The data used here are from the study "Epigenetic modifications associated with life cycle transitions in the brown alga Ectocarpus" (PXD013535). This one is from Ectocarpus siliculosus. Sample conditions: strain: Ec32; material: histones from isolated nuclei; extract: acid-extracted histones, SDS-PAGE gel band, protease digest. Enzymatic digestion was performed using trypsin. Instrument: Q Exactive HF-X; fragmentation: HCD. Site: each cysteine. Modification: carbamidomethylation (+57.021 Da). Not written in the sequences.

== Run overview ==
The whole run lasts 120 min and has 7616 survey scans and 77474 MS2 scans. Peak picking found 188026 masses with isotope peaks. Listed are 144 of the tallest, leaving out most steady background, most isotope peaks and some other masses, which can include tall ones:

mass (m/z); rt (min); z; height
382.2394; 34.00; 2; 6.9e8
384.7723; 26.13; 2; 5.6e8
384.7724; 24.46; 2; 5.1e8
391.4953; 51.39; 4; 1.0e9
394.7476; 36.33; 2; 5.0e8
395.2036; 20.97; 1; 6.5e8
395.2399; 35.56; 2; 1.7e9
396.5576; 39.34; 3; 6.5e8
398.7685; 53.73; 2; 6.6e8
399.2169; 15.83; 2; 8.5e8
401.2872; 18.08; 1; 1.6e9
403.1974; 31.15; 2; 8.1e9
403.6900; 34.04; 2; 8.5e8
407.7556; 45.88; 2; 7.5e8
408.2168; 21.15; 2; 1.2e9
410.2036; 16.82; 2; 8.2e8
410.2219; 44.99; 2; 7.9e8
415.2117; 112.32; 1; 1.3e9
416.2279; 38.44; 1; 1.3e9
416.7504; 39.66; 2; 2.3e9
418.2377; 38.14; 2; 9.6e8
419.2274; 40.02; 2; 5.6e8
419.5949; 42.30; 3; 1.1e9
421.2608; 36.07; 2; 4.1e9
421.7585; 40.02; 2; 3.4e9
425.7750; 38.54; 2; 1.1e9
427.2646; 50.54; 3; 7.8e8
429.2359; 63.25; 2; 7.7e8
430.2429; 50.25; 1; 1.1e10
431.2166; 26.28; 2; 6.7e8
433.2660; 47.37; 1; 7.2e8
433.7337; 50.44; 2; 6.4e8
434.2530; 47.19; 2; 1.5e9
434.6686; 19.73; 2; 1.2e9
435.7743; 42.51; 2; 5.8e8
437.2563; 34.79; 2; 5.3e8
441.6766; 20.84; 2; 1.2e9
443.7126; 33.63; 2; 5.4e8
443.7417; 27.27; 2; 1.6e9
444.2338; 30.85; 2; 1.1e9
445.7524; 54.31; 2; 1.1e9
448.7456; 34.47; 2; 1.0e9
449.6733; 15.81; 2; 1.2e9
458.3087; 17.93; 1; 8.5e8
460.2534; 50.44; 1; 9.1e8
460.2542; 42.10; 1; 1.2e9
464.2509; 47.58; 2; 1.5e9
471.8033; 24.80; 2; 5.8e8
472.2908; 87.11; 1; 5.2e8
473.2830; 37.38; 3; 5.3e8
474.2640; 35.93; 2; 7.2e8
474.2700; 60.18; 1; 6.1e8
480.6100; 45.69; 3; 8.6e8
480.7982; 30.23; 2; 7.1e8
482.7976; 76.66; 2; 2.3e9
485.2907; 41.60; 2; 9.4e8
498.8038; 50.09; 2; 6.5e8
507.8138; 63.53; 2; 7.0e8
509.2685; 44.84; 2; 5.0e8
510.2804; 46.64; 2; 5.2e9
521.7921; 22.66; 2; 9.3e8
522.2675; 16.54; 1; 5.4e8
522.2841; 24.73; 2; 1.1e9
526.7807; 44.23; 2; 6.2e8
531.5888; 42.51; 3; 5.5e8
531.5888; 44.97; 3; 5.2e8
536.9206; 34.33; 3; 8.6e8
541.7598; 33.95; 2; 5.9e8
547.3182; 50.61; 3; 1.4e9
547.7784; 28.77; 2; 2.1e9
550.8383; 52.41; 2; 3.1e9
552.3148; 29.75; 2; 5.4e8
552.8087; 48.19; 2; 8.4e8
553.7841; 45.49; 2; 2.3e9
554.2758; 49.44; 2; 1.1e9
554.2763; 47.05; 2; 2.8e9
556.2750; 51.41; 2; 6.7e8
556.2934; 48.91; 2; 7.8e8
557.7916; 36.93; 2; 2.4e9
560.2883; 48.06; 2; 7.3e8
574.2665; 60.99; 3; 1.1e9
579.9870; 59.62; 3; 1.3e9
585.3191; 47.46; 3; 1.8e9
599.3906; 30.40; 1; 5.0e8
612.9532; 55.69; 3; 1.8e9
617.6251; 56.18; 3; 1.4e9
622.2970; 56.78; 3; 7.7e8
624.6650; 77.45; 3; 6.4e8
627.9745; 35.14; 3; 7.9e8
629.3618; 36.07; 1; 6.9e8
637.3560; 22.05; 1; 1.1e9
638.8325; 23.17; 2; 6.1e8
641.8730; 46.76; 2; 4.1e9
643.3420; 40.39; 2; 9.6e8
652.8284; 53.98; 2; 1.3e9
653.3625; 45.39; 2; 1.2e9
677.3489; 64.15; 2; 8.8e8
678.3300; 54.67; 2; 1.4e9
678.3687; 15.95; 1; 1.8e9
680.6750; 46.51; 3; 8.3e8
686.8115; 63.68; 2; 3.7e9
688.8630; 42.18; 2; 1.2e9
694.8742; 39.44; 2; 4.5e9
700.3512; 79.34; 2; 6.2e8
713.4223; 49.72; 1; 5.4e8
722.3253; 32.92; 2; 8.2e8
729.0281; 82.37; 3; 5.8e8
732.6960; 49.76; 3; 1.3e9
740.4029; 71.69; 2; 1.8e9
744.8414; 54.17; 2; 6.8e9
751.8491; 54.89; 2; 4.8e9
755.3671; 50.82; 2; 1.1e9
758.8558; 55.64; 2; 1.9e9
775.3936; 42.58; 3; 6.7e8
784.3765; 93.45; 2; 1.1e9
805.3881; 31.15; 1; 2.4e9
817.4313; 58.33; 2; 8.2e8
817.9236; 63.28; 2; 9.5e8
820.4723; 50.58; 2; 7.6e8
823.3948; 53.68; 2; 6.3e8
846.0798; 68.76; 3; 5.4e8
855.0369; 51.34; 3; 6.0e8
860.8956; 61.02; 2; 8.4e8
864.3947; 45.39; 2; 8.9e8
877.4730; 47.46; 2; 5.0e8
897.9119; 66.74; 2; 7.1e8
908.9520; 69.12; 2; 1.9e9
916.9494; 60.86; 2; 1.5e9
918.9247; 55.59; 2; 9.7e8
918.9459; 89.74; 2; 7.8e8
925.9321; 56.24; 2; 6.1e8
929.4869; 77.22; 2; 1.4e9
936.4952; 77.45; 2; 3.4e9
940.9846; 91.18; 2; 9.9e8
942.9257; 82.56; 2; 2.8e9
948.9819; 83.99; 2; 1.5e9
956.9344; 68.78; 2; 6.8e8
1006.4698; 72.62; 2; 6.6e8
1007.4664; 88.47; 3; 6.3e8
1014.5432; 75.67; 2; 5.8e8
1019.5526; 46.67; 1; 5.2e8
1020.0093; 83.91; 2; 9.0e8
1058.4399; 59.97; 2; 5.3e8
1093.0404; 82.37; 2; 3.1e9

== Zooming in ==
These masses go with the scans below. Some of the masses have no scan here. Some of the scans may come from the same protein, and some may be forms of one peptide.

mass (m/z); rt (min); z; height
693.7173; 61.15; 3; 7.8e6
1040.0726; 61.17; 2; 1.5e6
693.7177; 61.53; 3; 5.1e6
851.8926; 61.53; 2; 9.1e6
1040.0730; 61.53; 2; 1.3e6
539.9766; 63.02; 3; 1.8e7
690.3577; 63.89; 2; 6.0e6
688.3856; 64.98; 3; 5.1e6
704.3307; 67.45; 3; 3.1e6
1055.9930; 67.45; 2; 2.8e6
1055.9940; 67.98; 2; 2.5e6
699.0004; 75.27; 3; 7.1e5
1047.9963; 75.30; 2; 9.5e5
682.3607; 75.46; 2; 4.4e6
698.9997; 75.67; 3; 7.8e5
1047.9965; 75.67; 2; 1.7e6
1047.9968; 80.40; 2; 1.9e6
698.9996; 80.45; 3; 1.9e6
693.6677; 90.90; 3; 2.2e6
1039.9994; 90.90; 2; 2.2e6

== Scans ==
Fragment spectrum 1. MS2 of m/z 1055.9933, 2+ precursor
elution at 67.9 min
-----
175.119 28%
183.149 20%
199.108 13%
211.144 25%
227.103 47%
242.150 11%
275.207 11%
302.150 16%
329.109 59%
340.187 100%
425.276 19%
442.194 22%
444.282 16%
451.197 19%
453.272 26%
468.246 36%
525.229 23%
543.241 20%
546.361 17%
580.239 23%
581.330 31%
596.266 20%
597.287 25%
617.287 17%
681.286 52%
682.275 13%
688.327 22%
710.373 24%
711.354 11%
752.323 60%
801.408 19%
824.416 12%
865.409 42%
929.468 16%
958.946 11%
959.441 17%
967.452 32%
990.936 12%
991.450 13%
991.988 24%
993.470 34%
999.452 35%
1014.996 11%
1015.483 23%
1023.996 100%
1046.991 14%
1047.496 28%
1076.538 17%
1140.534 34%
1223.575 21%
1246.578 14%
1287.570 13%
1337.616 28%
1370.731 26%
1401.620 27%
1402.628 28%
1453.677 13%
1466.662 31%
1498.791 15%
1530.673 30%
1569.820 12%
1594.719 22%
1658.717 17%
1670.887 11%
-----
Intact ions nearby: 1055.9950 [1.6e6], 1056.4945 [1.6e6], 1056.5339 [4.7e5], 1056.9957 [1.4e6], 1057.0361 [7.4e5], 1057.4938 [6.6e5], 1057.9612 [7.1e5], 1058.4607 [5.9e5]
Peak identities: 340.187 b3, 1023.996 precursor-CH4SO²⁺, 752.323 y6, 681.286 y5, 227.103 int. PE, 865.409 y7, 468.246 int. PELQ, 999.452 y16²⁺, 993.470 y8, 1140.534 y9, 967.452 y16-CH4SO²⁺, 1466.662 y12-CH4SO, 581.330 b5, 1337.616 y11-CH4SO, 1047.496 precursor-H2O²⁺ 13C, 175.119 y1, 1402.628 y11 13C, 1401.620 y11, 453.272 b4, 597.287 int. PELQE, 211.144 b2, 710.373 b6, 580.239 y4, 1594.719 y13-CH4SO, 688.327 y6-CH4SO, 1223.575 y10-CH4SO, 183.149 a2, 801.408 y7-CH4SO, 425.276 a4, 451.197 y3, 1076.538 y9-CH4SO, 1658.717 y13, 617.287 y5-CH4SO, 929.468 y8-CH4SO, 1246.578 b10, 1046.991 precursor-H2O²⁺, 199.108 int. PE-CO, 1287.570 y10, 990.936 y16-NH3²⁺, 824.416 b7, 242.150 int. LQ
ID: IPELQENM(+15.99)FQLATEM(+15.99)ER [0.99]
Protein: Similar to vacuolar protein sorting 24 homolog (Esi_0083_0037, D7G7G8)

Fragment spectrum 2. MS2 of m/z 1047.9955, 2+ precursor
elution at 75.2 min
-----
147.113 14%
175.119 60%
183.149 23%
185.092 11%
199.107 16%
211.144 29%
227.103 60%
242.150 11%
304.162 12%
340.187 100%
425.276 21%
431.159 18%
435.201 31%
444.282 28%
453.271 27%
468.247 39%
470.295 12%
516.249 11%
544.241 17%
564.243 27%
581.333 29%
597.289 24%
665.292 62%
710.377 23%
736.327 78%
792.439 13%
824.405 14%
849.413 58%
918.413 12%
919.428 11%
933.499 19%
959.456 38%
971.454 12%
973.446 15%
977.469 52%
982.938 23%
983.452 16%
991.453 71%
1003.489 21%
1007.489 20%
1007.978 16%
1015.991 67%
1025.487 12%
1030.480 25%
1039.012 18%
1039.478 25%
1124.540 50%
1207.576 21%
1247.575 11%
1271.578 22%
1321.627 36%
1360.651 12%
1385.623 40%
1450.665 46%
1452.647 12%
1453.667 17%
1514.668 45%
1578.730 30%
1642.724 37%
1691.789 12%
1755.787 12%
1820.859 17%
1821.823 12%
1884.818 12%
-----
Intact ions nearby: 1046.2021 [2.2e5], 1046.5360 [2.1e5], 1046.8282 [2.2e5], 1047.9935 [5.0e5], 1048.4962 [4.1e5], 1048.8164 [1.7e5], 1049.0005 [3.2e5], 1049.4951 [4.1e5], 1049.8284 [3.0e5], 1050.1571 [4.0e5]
Compared with scan 1, this peptide measures about 16.00 Da lighter. Shared peaks include scan 1's b2, b3, b4, b5, b6, b7 and y1. Moved by the same mass: that scan's y3 to 435.201, y4 to 564.243, y5 to 665.292, y6 to 736.327, y7 to 849.413.
Peak identities: 340.187 b3, 736.327 y6, 991.453 y16²⁺, 1015.991 precursor-CH4SO²⁺, 665.292 y5, 227.103 int. PE, 175.119 y1, 849.413 y7, 977.469 y8, 1124.540 y9, 1450.665 y12-CH4SO, 1514.668 y12, 1385.623 y11, 468.247 int. PELQ, 959.456 y8-H2O, 1642.724 y13, 1321.627 y11-CH4SO, 435.201 y3, 1578.730 y13-CH4SO, 581.333 b5, 211.144 b2, 564.243 y4, 453.271 b4, 1039.478 precursor-NH3²⁺, 597.289 int. PELQE, 183.149 a2, 710.377 b6, 982.938 y16-NH3²⁺, 1271.578 y10, 425.276 a4, 1207.576 y10-CH4SO, 1820.859 y15-CH4SO, 199.107 int. PE-CO, 824.405 b7, 1884.818 y15, 304.162 y2, 1755.787 y14, 971.454 b8, 242.150 int. LQ
ID: IPELQENM(+15.99)FQLATEMER [0.99]
Protein: Similar to vacuolar protein sorting 24 homolog (Esi_0083_0037, D7G7G8)

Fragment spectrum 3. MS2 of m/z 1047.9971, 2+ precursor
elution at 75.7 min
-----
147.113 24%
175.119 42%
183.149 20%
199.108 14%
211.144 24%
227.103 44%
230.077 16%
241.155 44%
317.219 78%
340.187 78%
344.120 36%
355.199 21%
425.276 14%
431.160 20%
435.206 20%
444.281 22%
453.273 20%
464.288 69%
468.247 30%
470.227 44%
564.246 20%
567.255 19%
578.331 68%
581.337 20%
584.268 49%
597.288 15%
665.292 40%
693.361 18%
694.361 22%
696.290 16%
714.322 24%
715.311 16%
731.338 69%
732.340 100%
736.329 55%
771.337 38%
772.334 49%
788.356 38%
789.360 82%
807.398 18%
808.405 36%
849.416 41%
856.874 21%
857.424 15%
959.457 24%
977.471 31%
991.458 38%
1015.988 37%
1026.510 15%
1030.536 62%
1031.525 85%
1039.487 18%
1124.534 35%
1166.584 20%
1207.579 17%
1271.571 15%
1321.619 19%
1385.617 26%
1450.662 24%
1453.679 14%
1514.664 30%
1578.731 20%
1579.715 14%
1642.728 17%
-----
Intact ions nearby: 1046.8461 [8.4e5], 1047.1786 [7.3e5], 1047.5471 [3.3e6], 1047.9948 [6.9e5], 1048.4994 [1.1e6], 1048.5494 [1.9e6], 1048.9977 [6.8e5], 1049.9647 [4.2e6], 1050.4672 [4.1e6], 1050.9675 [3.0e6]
The same precursor as scan 2 and at about the same time. Recurring here: scan 2's y7, y8, y9, y10, y11, y12, y13 and y16²⁺.
Peak identities: 340.187 b3, 736.329 y6, 175.119 y1, 849.416 y7, 665.292 y5, 991.458 y16²⁺, 1124.534 y9, 977.471 y8, 468.247 int. PELQ, 1514.664 y12, 1385.617 y11, 211.144 b2, 1450.662 y12-CH4SO, 959.457 y8-H2O, 183.149 a2, 564.246 y4, 435.206 y3, 1578.731 y13-CH4SO, 581.337 b5, 453.273 b4, 1321.619 y11-CH4SO, 1039.487 precursor-NH3²⁺, 807.398 b7-NH3, 1642.728 y13, 1207.579 y10-CH4SO, 597.288 int. PELQE, 1271.571 y10, 425.276 a4
ID: IPELQENM(+15.99)FQLATEMER [0.99]
Protein: Similar to vacuolar protein sorting 24 homolog (Esi_0083_0037, D7G7G8)

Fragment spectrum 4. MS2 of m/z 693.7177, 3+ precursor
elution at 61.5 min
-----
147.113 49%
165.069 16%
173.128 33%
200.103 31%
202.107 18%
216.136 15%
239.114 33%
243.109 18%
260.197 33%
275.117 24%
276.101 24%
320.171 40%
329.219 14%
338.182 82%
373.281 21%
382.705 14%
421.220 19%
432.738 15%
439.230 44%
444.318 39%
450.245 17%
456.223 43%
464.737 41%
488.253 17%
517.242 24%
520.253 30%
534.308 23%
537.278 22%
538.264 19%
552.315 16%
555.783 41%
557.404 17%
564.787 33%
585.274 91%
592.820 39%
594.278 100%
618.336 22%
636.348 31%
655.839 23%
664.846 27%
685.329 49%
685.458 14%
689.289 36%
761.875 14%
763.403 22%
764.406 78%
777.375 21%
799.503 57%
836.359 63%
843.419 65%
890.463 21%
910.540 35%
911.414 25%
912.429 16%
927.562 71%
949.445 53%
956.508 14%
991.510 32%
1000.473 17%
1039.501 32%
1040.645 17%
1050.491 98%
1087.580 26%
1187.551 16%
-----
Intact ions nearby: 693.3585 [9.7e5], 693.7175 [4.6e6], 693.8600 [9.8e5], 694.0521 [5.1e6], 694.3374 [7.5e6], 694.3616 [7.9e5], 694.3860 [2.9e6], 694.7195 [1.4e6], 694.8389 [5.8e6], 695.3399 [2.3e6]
Peak identities: 338.182 int. LHS, 764.406 b7, 927.562 y8, 799.503 y7, 147.113 y1, 456.223 b8²⁺, 320.171 int. LHS-H2O, 444.318 y4, 910.540 y8-NH3, 260.197 y2, 1039.501 b9, 200.103 b2, 636.348 b6, 520.253 b9²⁺, 517.242 int. QM(+15.99)QL, 537.278 b5, 618.336 b6-H2O, 373.281 y3, 1040.645 y9, 557.404 y5, 450.245 b4, 382.705 b7²⁺, 685.458 y6, 761.875 b13²⁺
ID: AQLHSVQM(+15.99)QLQNQIALIK [0.99]
Protein: Similar to vacuolar protein sorting 24 homolog (Esi_0083_0037, D7G7G8)

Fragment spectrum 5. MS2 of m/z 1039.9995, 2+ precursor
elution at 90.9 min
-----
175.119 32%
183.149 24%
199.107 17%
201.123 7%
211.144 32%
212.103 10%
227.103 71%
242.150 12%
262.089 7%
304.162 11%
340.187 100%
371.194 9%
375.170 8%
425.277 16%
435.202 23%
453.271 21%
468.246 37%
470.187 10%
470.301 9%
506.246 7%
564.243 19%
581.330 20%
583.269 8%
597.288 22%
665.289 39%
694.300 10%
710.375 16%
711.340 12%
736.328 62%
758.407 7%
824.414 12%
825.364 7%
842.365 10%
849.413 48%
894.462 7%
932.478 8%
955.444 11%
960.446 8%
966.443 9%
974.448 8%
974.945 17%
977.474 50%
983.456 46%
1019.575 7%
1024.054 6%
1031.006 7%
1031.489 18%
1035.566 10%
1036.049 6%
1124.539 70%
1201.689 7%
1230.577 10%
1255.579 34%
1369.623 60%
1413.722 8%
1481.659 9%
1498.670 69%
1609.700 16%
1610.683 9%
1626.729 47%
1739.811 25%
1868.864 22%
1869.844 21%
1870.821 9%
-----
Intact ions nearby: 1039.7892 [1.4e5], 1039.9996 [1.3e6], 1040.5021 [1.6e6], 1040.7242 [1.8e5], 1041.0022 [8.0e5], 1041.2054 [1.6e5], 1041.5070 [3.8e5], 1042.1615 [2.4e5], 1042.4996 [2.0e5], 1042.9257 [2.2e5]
Compared with scan 2, the neutral mass is about 15.99 Da lighter. The peaks in common include scan 2's y2, y3, y4, y5, y6, y7, y8 and y9. Shifted by that mass: scan 2's y10 to 1255.579, y11 to 1369.623, y12 to 1498.670, y13 to 1626.729, y14 to 1739.811.
Peak identities: 340.187 b3, 227.103 int. PE, 1124.539 y9, 1498.670 y12, 736.328 y6, 1369.623 y11, 977.474 y8, 849.413 y7, 1626.729 y13, 983.456 y16²⁺, 665.289 y5, 468.246 int. PELQ, 1255.579 y10, 175.119 y1, 211.144 b2, 1739.811 y14, 183.149 a2, 435.202 y3, 597.288 int. PELQE, 1868.864 y15, 453.271 b4, 581.330 b5, 564.243 y4, 1031.489 precursor-NH3²⁺, 974.945 y16-NH3²⁺, 199.107 int. PE-CO, 425.277 a4, 710.375 b6, 1609.700 y13-NH3, 824.414 b7, 242.150 int. LQ, 304.162 y2, 1230.577 b10, 371.194 int. ELQ, 960.446 y8-NH3, 974.448 y16-H2O²⁺
ID: IPELQENMFQLATEMER [0.99]
Protein: Similar to vacuolar protein sorting 24 homolog (Esi_0083_0037, D7G7G8)

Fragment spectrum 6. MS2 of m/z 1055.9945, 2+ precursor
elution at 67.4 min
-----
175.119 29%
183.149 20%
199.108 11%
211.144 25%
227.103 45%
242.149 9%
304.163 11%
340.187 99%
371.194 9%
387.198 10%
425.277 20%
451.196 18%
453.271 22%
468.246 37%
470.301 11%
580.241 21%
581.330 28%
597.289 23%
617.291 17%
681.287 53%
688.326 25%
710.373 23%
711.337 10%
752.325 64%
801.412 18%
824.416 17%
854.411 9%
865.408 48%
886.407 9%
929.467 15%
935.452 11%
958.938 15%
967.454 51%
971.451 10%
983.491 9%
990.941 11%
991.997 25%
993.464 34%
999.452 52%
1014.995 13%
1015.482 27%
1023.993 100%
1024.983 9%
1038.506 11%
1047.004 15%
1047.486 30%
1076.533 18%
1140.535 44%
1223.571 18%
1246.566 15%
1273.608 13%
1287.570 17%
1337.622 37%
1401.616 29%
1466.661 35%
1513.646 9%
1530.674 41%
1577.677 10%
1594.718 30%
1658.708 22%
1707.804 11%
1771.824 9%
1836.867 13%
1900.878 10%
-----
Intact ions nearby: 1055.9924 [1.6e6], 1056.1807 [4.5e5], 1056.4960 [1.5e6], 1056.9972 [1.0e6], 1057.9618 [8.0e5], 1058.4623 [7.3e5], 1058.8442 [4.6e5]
The same precursor as scan 1. The peaks in common include that scan's y6, y7, y8, y9, y10, y11, y13 and y16²⁺.
Peak identities: 1023.993 precursor-CH4SO²⁺, 340.187 b3, 752.325 y6, 681.287 y5, 999.452 y16²⁺, 967.454 y16-CH4SO²⁺, 865.408 y7, 227.103 int. PE, 1140.535 y9, 468.246 int. PELQ, 1337.622 y11-CH4SO, 1466.661 y12-CH4SO, 993.464 y8, 1047.486 precursor-NH3²⁺, 1594.718 y13-CH4SO, 1401.616 y11, 175.119 y1, 581.330 b5, 211.144 b2, 688.326 y6-CH4SO, 597.289 int. PELQE, 710.373 b6, 1658.708 y13, 453.271 b4, 580.241 y4, 183.149 a2, 425.277 a4, 451.196 y3, 801.412 y7-CH4SO, 1076.533 y9-CH4SO, 1223.571 y10-CH4SO, 617.291 y5-CH4SO, 1287.570 y10, 824.416 b7, 929.467 y8-CH4SO, 1707.804 y14-CH4SO, 990.941 y16-NH3²⁺, 199.108 int. PE-CO, 304.163 y2, 971.451 b8, 387.198 y3-CH4SO, 371.194 int. ELQ, 854.411 y14-CH4SO²⁺, 886.407 y14²⁺, 242.149 int. LQ
ID: IPELQENM(+15.99)FQLATEM(+15.99)ER [0.99]
Protein: Similar to vacuolar protein sorting 24 homolog (Esi_0083_0037, D7G7G8)

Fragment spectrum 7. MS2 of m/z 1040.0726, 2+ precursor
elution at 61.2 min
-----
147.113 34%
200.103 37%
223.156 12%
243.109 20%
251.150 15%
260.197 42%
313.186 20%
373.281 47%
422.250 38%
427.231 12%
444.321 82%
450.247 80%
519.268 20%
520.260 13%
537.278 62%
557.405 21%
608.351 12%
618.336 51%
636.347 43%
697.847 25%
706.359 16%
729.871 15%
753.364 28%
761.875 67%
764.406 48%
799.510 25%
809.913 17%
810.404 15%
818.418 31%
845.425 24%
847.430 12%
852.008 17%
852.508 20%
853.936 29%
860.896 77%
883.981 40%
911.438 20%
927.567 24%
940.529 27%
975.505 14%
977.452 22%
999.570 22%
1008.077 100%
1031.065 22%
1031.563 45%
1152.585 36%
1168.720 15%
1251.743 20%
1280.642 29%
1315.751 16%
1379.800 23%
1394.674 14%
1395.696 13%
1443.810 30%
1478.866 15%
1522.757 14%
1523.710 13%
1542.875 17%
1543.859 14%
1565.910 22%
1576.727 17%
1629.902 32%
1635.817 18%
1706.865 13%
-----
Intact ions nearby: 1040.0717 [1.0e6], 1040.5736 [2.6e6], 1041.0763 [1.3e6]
Same neutral mass as scan 4, at another charge and at about the same time. Recurring here: that scan's b13²⁺, y1, y2, y3, y4, y5, y7 and y8.
Peak identities: 1008.077 precursor-CH4SO²⁺, 444.321 y4, 450.247 b4, 761.875 b13²⁺, 537.278 b5, 618.336 b6-H2O, 764.406 b7, 373.281 y3, 1031.563 precursor-NH3²⁺, 636.347 b6, 260.197 y2, 883.981 y15²⁺, 422.250 a4, 200.103 b2, 1152.585 b10, 147.113 y1, 1629.902 y14, 818.418 b14²⁺, 1443.810 y12, 1280.642 b11, 853.936 b15²⁺, 753.364 b13-NH3²⁺, 940.529 y16²⁺, 697.847 b12²⁺, 799.510 y7, 927.567 y8, 845.425 b15-NH3²⁺, 1379.800 y12-CH4SO, 1565.910 y14-CH4SO, 1031.065 precursor-H2O²⁺, 557.405 y5, 313.186 b3, 1251.743 y11-CH4SO, 243.109 int. QN, 519.268 b5-H2O, 911.438 b8, 1635.817 b14, 1542.875 y13, 809.913 b14-NH3²⁺, 1315.751 y11, 1478.866 y13-CH4SO, 251.150 int. LH, 1168.720 y10, 975.505 b9-CH4SO, 1394.674 b12, 1522.757 b13, 1706.865 b15, 520.260 b9²⁺, 427.231 int. NQIA, 223.156 int. LH-CO, 608.351 a6
ID: AQLHSVQM(+15.99)QLQNQIALIK [0.99]
Protein: Similar to vacuolar protein sorting 24 homolog (Esi_0083_0037, D7G7G8)

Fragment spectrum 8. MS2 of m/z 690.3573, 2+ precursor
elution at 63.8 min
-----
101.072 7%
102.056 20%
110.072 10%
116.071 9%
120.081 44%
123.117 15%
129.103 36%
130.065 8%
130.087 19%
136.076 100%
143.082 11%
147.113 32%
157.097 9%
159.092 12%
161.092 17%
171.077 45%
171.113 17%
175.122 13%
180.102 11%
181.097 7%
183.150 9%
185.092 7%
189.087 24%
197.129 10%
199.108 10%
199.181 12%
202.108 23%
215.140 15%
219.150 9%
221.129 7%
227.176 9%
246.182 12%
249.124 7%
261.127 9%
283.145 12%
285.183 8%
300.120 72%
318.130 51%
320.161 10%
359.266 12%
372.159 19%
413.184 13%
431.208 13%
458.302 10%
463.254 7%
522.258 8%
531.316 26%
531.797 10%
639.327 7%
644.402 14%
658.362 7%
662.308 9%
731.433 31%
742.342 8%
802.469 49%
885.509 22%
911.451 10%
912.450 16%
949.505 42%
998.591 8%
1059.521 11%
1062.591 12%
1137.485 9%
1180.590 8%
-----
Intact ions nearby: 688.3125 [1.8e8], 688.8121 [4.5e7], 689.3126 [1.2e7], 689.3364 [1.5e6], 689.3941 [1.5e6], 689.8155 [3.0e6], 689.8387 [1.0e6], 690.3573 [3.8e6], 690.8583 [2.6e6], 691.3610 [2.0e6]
Peak identities: 300.120 b3-H2O, 318.130 b3, 802.469 y8, 171.077 b2-H2O, 949.505 y9, 129.103 y1-H2O, 147.113 y1, 731.433 y7, 531.316 y5, 189.087 b2, 885.509 y9-CH4SO, 102.056 immonium E, 130.087 y1-NH3, 171.113 int. IG, 161.092 a2, 644.402 y6, 1062.591 y10, 246.182 y2, 359.266 y3, 531.797 y10²⁺, 261.127 int. IM(+15.99), 998.591 y10-CH4SO, 658.362 precursor-CH4SO²⁺
ID: STEIM(+15.99)ASIGDLVK [0.99]
Protein: Similar to vacuolar protein sorting 24 homolog (Esi_0083_0037, D7G7G8)

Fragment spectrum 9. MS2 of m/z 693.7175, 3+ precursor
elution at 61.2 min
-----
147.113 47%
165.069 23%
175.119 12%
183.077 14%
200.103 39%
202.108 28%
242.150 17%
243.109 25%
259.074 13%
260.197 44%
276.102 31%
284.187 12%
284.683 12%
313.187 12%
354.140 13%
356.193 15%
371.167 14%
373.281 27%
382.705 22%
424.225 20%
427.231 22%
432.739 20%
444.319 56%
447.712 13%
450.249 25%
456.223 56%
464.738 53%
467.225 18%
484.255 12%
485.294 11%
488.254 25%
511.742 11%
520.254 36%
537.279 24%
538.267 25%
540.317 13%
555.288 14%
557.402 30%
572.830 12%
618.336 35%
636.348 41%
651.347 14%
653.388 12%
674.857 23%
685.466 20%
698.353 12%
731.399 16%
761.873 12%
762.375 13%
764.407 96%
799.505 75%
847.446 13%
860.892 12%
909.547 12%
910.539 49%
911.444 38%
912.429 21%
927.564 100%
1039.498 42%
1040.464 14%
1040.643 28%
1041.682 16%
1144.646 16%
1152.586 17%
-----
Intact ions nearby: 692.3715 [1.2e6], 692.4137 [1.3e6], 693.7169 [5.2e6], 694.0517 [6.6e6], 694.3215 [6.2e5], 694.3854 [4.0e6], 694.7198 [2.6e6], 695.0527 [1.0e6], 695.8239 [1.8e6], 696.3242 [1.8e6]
Same neutral mass as scan 7, in a different charge state and at about the same time. Recurring here: that scan's b13²⁺, y1, y2, y3, y4, y5, y7 and y8.
Peak identities: 927.564 y8, 764.407 b7, 799.505 y7, 456.223 b8²⁺, 444.319 y4, 910.539 y8-NH3, 147.113 y1, 260.197 y2, 1039.498 b9, 636.348 b6, 200.103 b2, 911.444 b8, 520.254 b9²⁺, 618.336 b6-H2O, 276.102 int. QM(+15.99), 557.402 y5, 1040.643 y9, 373.281 y3, 243.109 int. QN, 450.249 b4, 537.279 b5, 427.231 int. NQIA, 382.705 b7²⁺, 685.466 y6, 1152.586 b10, 242.150 int. QL, 356.193 int. LQN, 371.167 int. QNQ, 183.077 b2-NH3, 762.375 b13²⁺ 13C, 447.712 b8-NH3²⁺, 847.446 b8-CH4SO, 313.187 b3, 761.873 b13²⁺, 484.255 int. QLQN, 511.742 b9-NH3²⁺
ID: AQLHSVQM(+15.99)QLQNQIALIK [0.99]
Protein: Similar to vacuolar protein sorting 24 homolog (Esi_0083_0037, D7G7G8)

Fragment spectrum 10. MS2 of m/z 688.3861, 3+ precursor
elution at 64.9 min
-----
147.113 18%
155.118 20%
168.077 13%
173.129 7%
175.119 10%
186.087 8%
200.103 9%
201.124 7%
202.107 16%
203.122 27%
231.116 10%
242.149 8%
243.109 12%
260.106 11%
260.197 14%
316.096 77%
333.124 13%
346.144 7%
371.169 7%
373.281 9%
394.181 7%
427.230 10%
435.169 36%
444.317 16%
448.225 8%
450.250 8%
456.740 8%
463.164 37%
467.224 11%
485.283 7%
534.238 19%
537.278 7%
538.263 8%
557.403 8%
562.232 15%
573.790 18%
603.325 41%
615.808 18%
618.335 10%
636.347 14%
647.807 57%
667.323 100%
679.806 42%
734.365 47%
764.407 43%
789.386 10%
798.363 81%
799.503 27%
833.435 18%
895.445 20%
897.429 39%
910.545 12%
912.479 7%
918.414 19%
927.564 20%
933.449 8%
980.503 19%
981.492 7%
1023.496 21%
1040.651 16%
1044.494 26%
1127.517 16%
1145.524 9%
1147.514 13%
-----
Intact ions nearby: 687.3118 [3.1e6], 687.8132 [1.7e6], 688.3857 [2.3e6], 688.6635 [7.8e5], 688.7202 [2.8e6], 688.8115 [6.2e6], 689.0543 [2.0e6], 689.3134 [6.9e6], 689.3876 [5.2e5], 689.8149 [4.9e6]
Relative to scan 7, the neutral mass is about 15.99 Da lighter. The peaks in common include that scan's b7, y1, y2, y3, y4, y5, y7 and y8. Shifted by that mass: that scan's b8 to 895.445.
Peak identities: 764.407 b7, 799.503 y7, 1023.496 b9, 927.564 y8, 895.445 b8, 147.113 y1, 1040.651 y9, 444.317 y4, 260.197 y2, 636.347 b6, 427.230 int. NQIA, 618.335 b6-H2O, 373.281 y3, 200.103 b2, 448.225 b8²⁺, 557.403 y5, 450.250 b4, 537.278 b5, 371.169 int. QNQ
ID: AQLHSVQMQLQNQIALIK [0.99]
Protein: Similar to vacuolar protein sorting 24 homolog (Esi_0083_0037, D7G7G8)
Looks chimeric with: QGM(+15.99)FVMPFM(+15.99)TR (2+), giving 175.119 y1, 186.087 b2, 333.124 b3, 667.323 y5, 798.363 y6, 897.429 y7

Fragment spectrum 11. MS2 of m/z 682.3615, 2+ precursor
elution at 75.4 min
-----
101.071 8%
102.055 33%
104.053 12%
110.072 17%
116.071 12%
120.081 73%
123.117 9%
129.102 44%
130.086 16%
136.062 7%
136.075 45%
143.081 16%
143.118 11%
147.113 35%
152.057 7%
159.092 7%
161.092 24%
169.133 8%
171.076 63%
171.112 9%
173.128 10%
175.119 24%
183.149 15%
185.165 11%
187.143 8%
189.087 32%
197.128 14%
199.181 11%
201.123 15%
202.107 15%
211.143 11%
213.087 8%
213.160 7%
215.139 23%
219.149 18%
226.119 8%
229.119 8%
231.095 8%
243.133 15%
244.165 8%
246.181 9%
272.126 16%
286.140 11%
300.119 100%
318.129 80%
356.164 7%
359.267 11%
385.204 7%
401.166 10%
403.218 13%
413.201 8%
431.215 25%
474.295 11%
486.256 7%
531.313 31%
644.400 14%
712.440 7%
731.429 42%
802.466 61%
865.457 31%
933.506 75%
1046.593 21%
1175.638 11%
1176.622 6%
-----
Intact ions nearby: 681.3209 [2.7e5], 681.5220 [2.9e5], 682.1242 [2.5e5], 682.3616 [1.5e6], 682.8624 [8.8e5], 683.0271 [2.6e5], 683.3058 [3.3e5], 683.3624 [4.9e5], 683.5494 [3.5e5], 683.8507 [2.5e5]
Against scan 8, the neutral mass is about 15.99 Da lighter. Shared peaks include that scan's b3, y1, y2, y3, y5, y6, y7 and y8. Shifted by that mass: that scan's y9 to 933.506, y10 to 1046.593.
Peak identities: 300.119 b3-H2O, 318.129 b3, 933.506 y9, 171.076 b2-H2O, 802.466 y8, 129.102 y1-H2O, 731.429 y7, 147.113 y1, 102.055 immonium E, 189.087 b2, 531.313 y5, 431.215 b4, 161.092 a2, 215.139 int. EI-CO, 1046.593 y10, 130.086 y1-NH3, 201.123 int. SI, 243.133 int. EI, 644.400 y6, 403.218 a4, 104.053 immonium M, 359.267 y3, 286.140 int. IGD, 1175.638 y11, 474.295 y4, 185.165 int. LV-CO, 143.118 int. IG-CO, 173.128 int. SI-CO, 246.181 y2, 171.112 int. IG, 229.119 int. DL, 413.201 b4-H2O, 213.160 int. LV
ID: STEIMASIGDLVK [0.99]
Protein: Similar to vacuolar protein sorting 24 homolog (Esi_0083_0037, D7G7G8)

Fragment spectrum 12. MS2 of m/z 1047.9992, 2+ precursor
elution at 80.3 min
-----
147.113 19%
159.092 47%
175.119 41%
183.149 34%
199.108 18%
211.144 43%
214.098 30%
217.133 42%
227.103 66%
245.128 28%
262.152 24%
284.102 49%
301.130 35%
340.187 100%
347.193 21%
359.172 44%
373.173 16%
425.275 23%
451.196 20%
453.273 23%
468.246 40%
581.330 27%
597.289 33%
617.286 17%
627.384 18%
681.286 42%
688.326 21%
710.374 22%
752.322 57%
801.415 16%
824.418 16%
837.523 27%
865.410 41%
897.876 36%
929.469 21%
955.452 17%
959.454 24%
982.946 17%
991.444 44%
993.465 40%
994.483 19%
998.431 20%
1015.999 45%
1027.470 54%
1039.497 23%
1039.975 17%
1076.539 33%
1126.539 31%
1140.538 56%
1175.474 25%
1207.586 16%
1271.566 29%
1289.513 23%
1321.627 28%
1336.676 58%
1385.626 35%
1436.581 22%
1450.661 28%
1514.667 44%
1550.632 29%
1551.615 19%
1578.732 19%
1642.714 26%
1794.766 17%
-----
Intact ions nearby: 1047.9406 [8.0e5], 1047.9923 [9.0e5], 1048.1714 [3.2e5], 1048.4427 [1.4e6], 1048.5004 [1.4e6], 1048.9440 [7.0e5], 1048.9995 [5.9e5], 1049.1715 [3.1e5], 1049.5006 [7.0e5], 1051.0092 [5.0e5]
Same precursor as scan 3, but 5 min later. A modification may sit on another residue here, which would move the fragments between the two sites. The peaks in common include scan 3's b4, b5, y1, y10, y11, y12, y13 and y16²⁺.
Peak identities: 340.187 b3, 752.322 y6, 1140.538 y9, 1015.999 precursor-CH4SO²⁺, 1514.667 y12, 991.444 y16²⁺, 211.144 b2, 681.286 y5, 865.410 y7, 175.119 y1, 993.465 y8, 468.246 int. PELQ, 1385.626 y11, 183.149 a2, 1076.539 y9-CH4SO, 597.289 int. PELQE, 1271.566 y10, 1450.661 y12-CH4SO, 1321.627 y11-CH4SO, 581.330 b5, 1642.714 y13, 959.454 y16-CH4SO²⁺, 453.273 b4, 1039.497 precursor-NH3²⁺, 425.275 a4, 710.374 b6, 929.469 y8-CH4SO, 688.326 y6-CH4SO, 451.196 y3, 1578.732 y13-CH4SO, 982.946 y16-NH3²⁺, 955.452 b8, 617.286 y5-CH4SO, 824.418 b7, 801.415 y7-CH4SO, 1207.586 y10-CH4SO
ID: IPELQENMFQLATEM(+15.99)ER [0.99]
Protein: Similar to vacuolar protein sorting 24 homolog (Esi_0083_0037, D7G7G8)

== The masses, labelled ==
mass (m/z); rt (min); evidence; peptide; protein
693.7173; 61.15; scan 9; AQLHSVQM(+15.99)QLQNQIALIK; Similar to vacuolar protein sorting 24 homolog (D7G7G8)
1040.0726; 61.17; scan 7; AQLHSVQM(+15.99)QLQNQIALIK; Similar to vacuolar protein sorting 24 homolog (D7G7G8)
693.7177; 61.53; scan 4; AQLHSVQM(+15.99)QLQNQIALIK; Similar to vacuolar protein sorting 24 homolog (D7G7G8)
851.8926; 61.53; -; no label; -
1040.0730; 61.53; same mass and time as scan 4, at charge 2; AQLHSVQM(+15.99)QLQNQIALIK; Similar to vacuolar protein sorting 24 homolog (D7G7G8)
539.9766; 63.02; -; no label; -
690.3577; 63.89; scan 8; STEIM(+15.99)ASIGDLVK; Similar to vacuolar protein sorting 24 homolog (D7G7G8)
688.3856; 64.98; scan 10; AQLHSVQMQLQNQIALIK; Similar to vacuolar protein sorting 24 homolog (D7G7G8)
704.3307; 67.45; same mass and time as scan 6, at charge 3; IPELQENM(+15.99)FQLATEM(+15.99)ER; Similar to vacuolar protein sorting 24 homolog (D7G7G8)
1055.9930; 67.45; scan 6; IPELQENM(+15.99)FQLATEM(+15.99)ER; Similar to vacuolar protein sorting 24 homolog (D7G7G8)
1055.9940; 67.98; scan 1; IPELQENM(+15.99)FQLATEM(+15.99)ER; Similar to vacuolar protein sorting 24 homolog (D7G7G8)
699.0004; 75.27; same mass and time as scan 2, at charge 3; IPELQENM(+15.99)FQLATEMER; Similar to vacuolar protein sorting 24 homolog (D7G7G8)
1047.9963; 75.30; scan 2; IPELQENM(+15.99)FQLATEMER; Similar to vacuolar protein sorting 24 homolog (D7G7G8)
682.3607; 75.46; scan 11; STEIMASIGDLVK; Similar to vacuolar protein sorting 24 homolog (D7G7G8)
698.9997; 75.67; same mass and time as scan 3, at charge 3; IPELQENM(+15.99)FQLATEMER; Similar to vacuolar protein sorting 24 homolog (D7G7G8)
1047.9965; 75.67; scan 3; IPELQENM(+15.99)FQLATEMER; Similar to vacuolar protein sorting 24 homolog (D7G7G8)
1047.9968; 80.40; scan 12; IPELQENMFQLATEM(+15.99)ER; Similar to vacuolar protein sorting 24 homolog (D7G7G8)
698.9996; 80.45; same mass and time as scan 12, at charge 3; IPELQENMFQLATEM(+15.99)ER; Similar to vacuolar protein sorting 24 homolog (D7G7G8)
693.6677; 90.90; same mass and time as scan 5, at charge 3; IPELQENMFQLATEMER; Similar to vacuolar protein sorting 24 homolog (D7G7G8)
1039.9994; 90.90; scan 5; IPELQENMFQLATEMER; Similar to vacuolar protein sorting 24 homolog (D7G7G8)

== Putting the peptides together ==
- Scans 1, 2, 3, 4, 5, 6, 7, 8, 9, 10, 11 and 12: 3 peptides of Similar to vacuolar protein sorting 24 homolog (Esi_0083_0037, D7G7G8). These scans cover residues 83-100 and 108-137 of its 216 residues.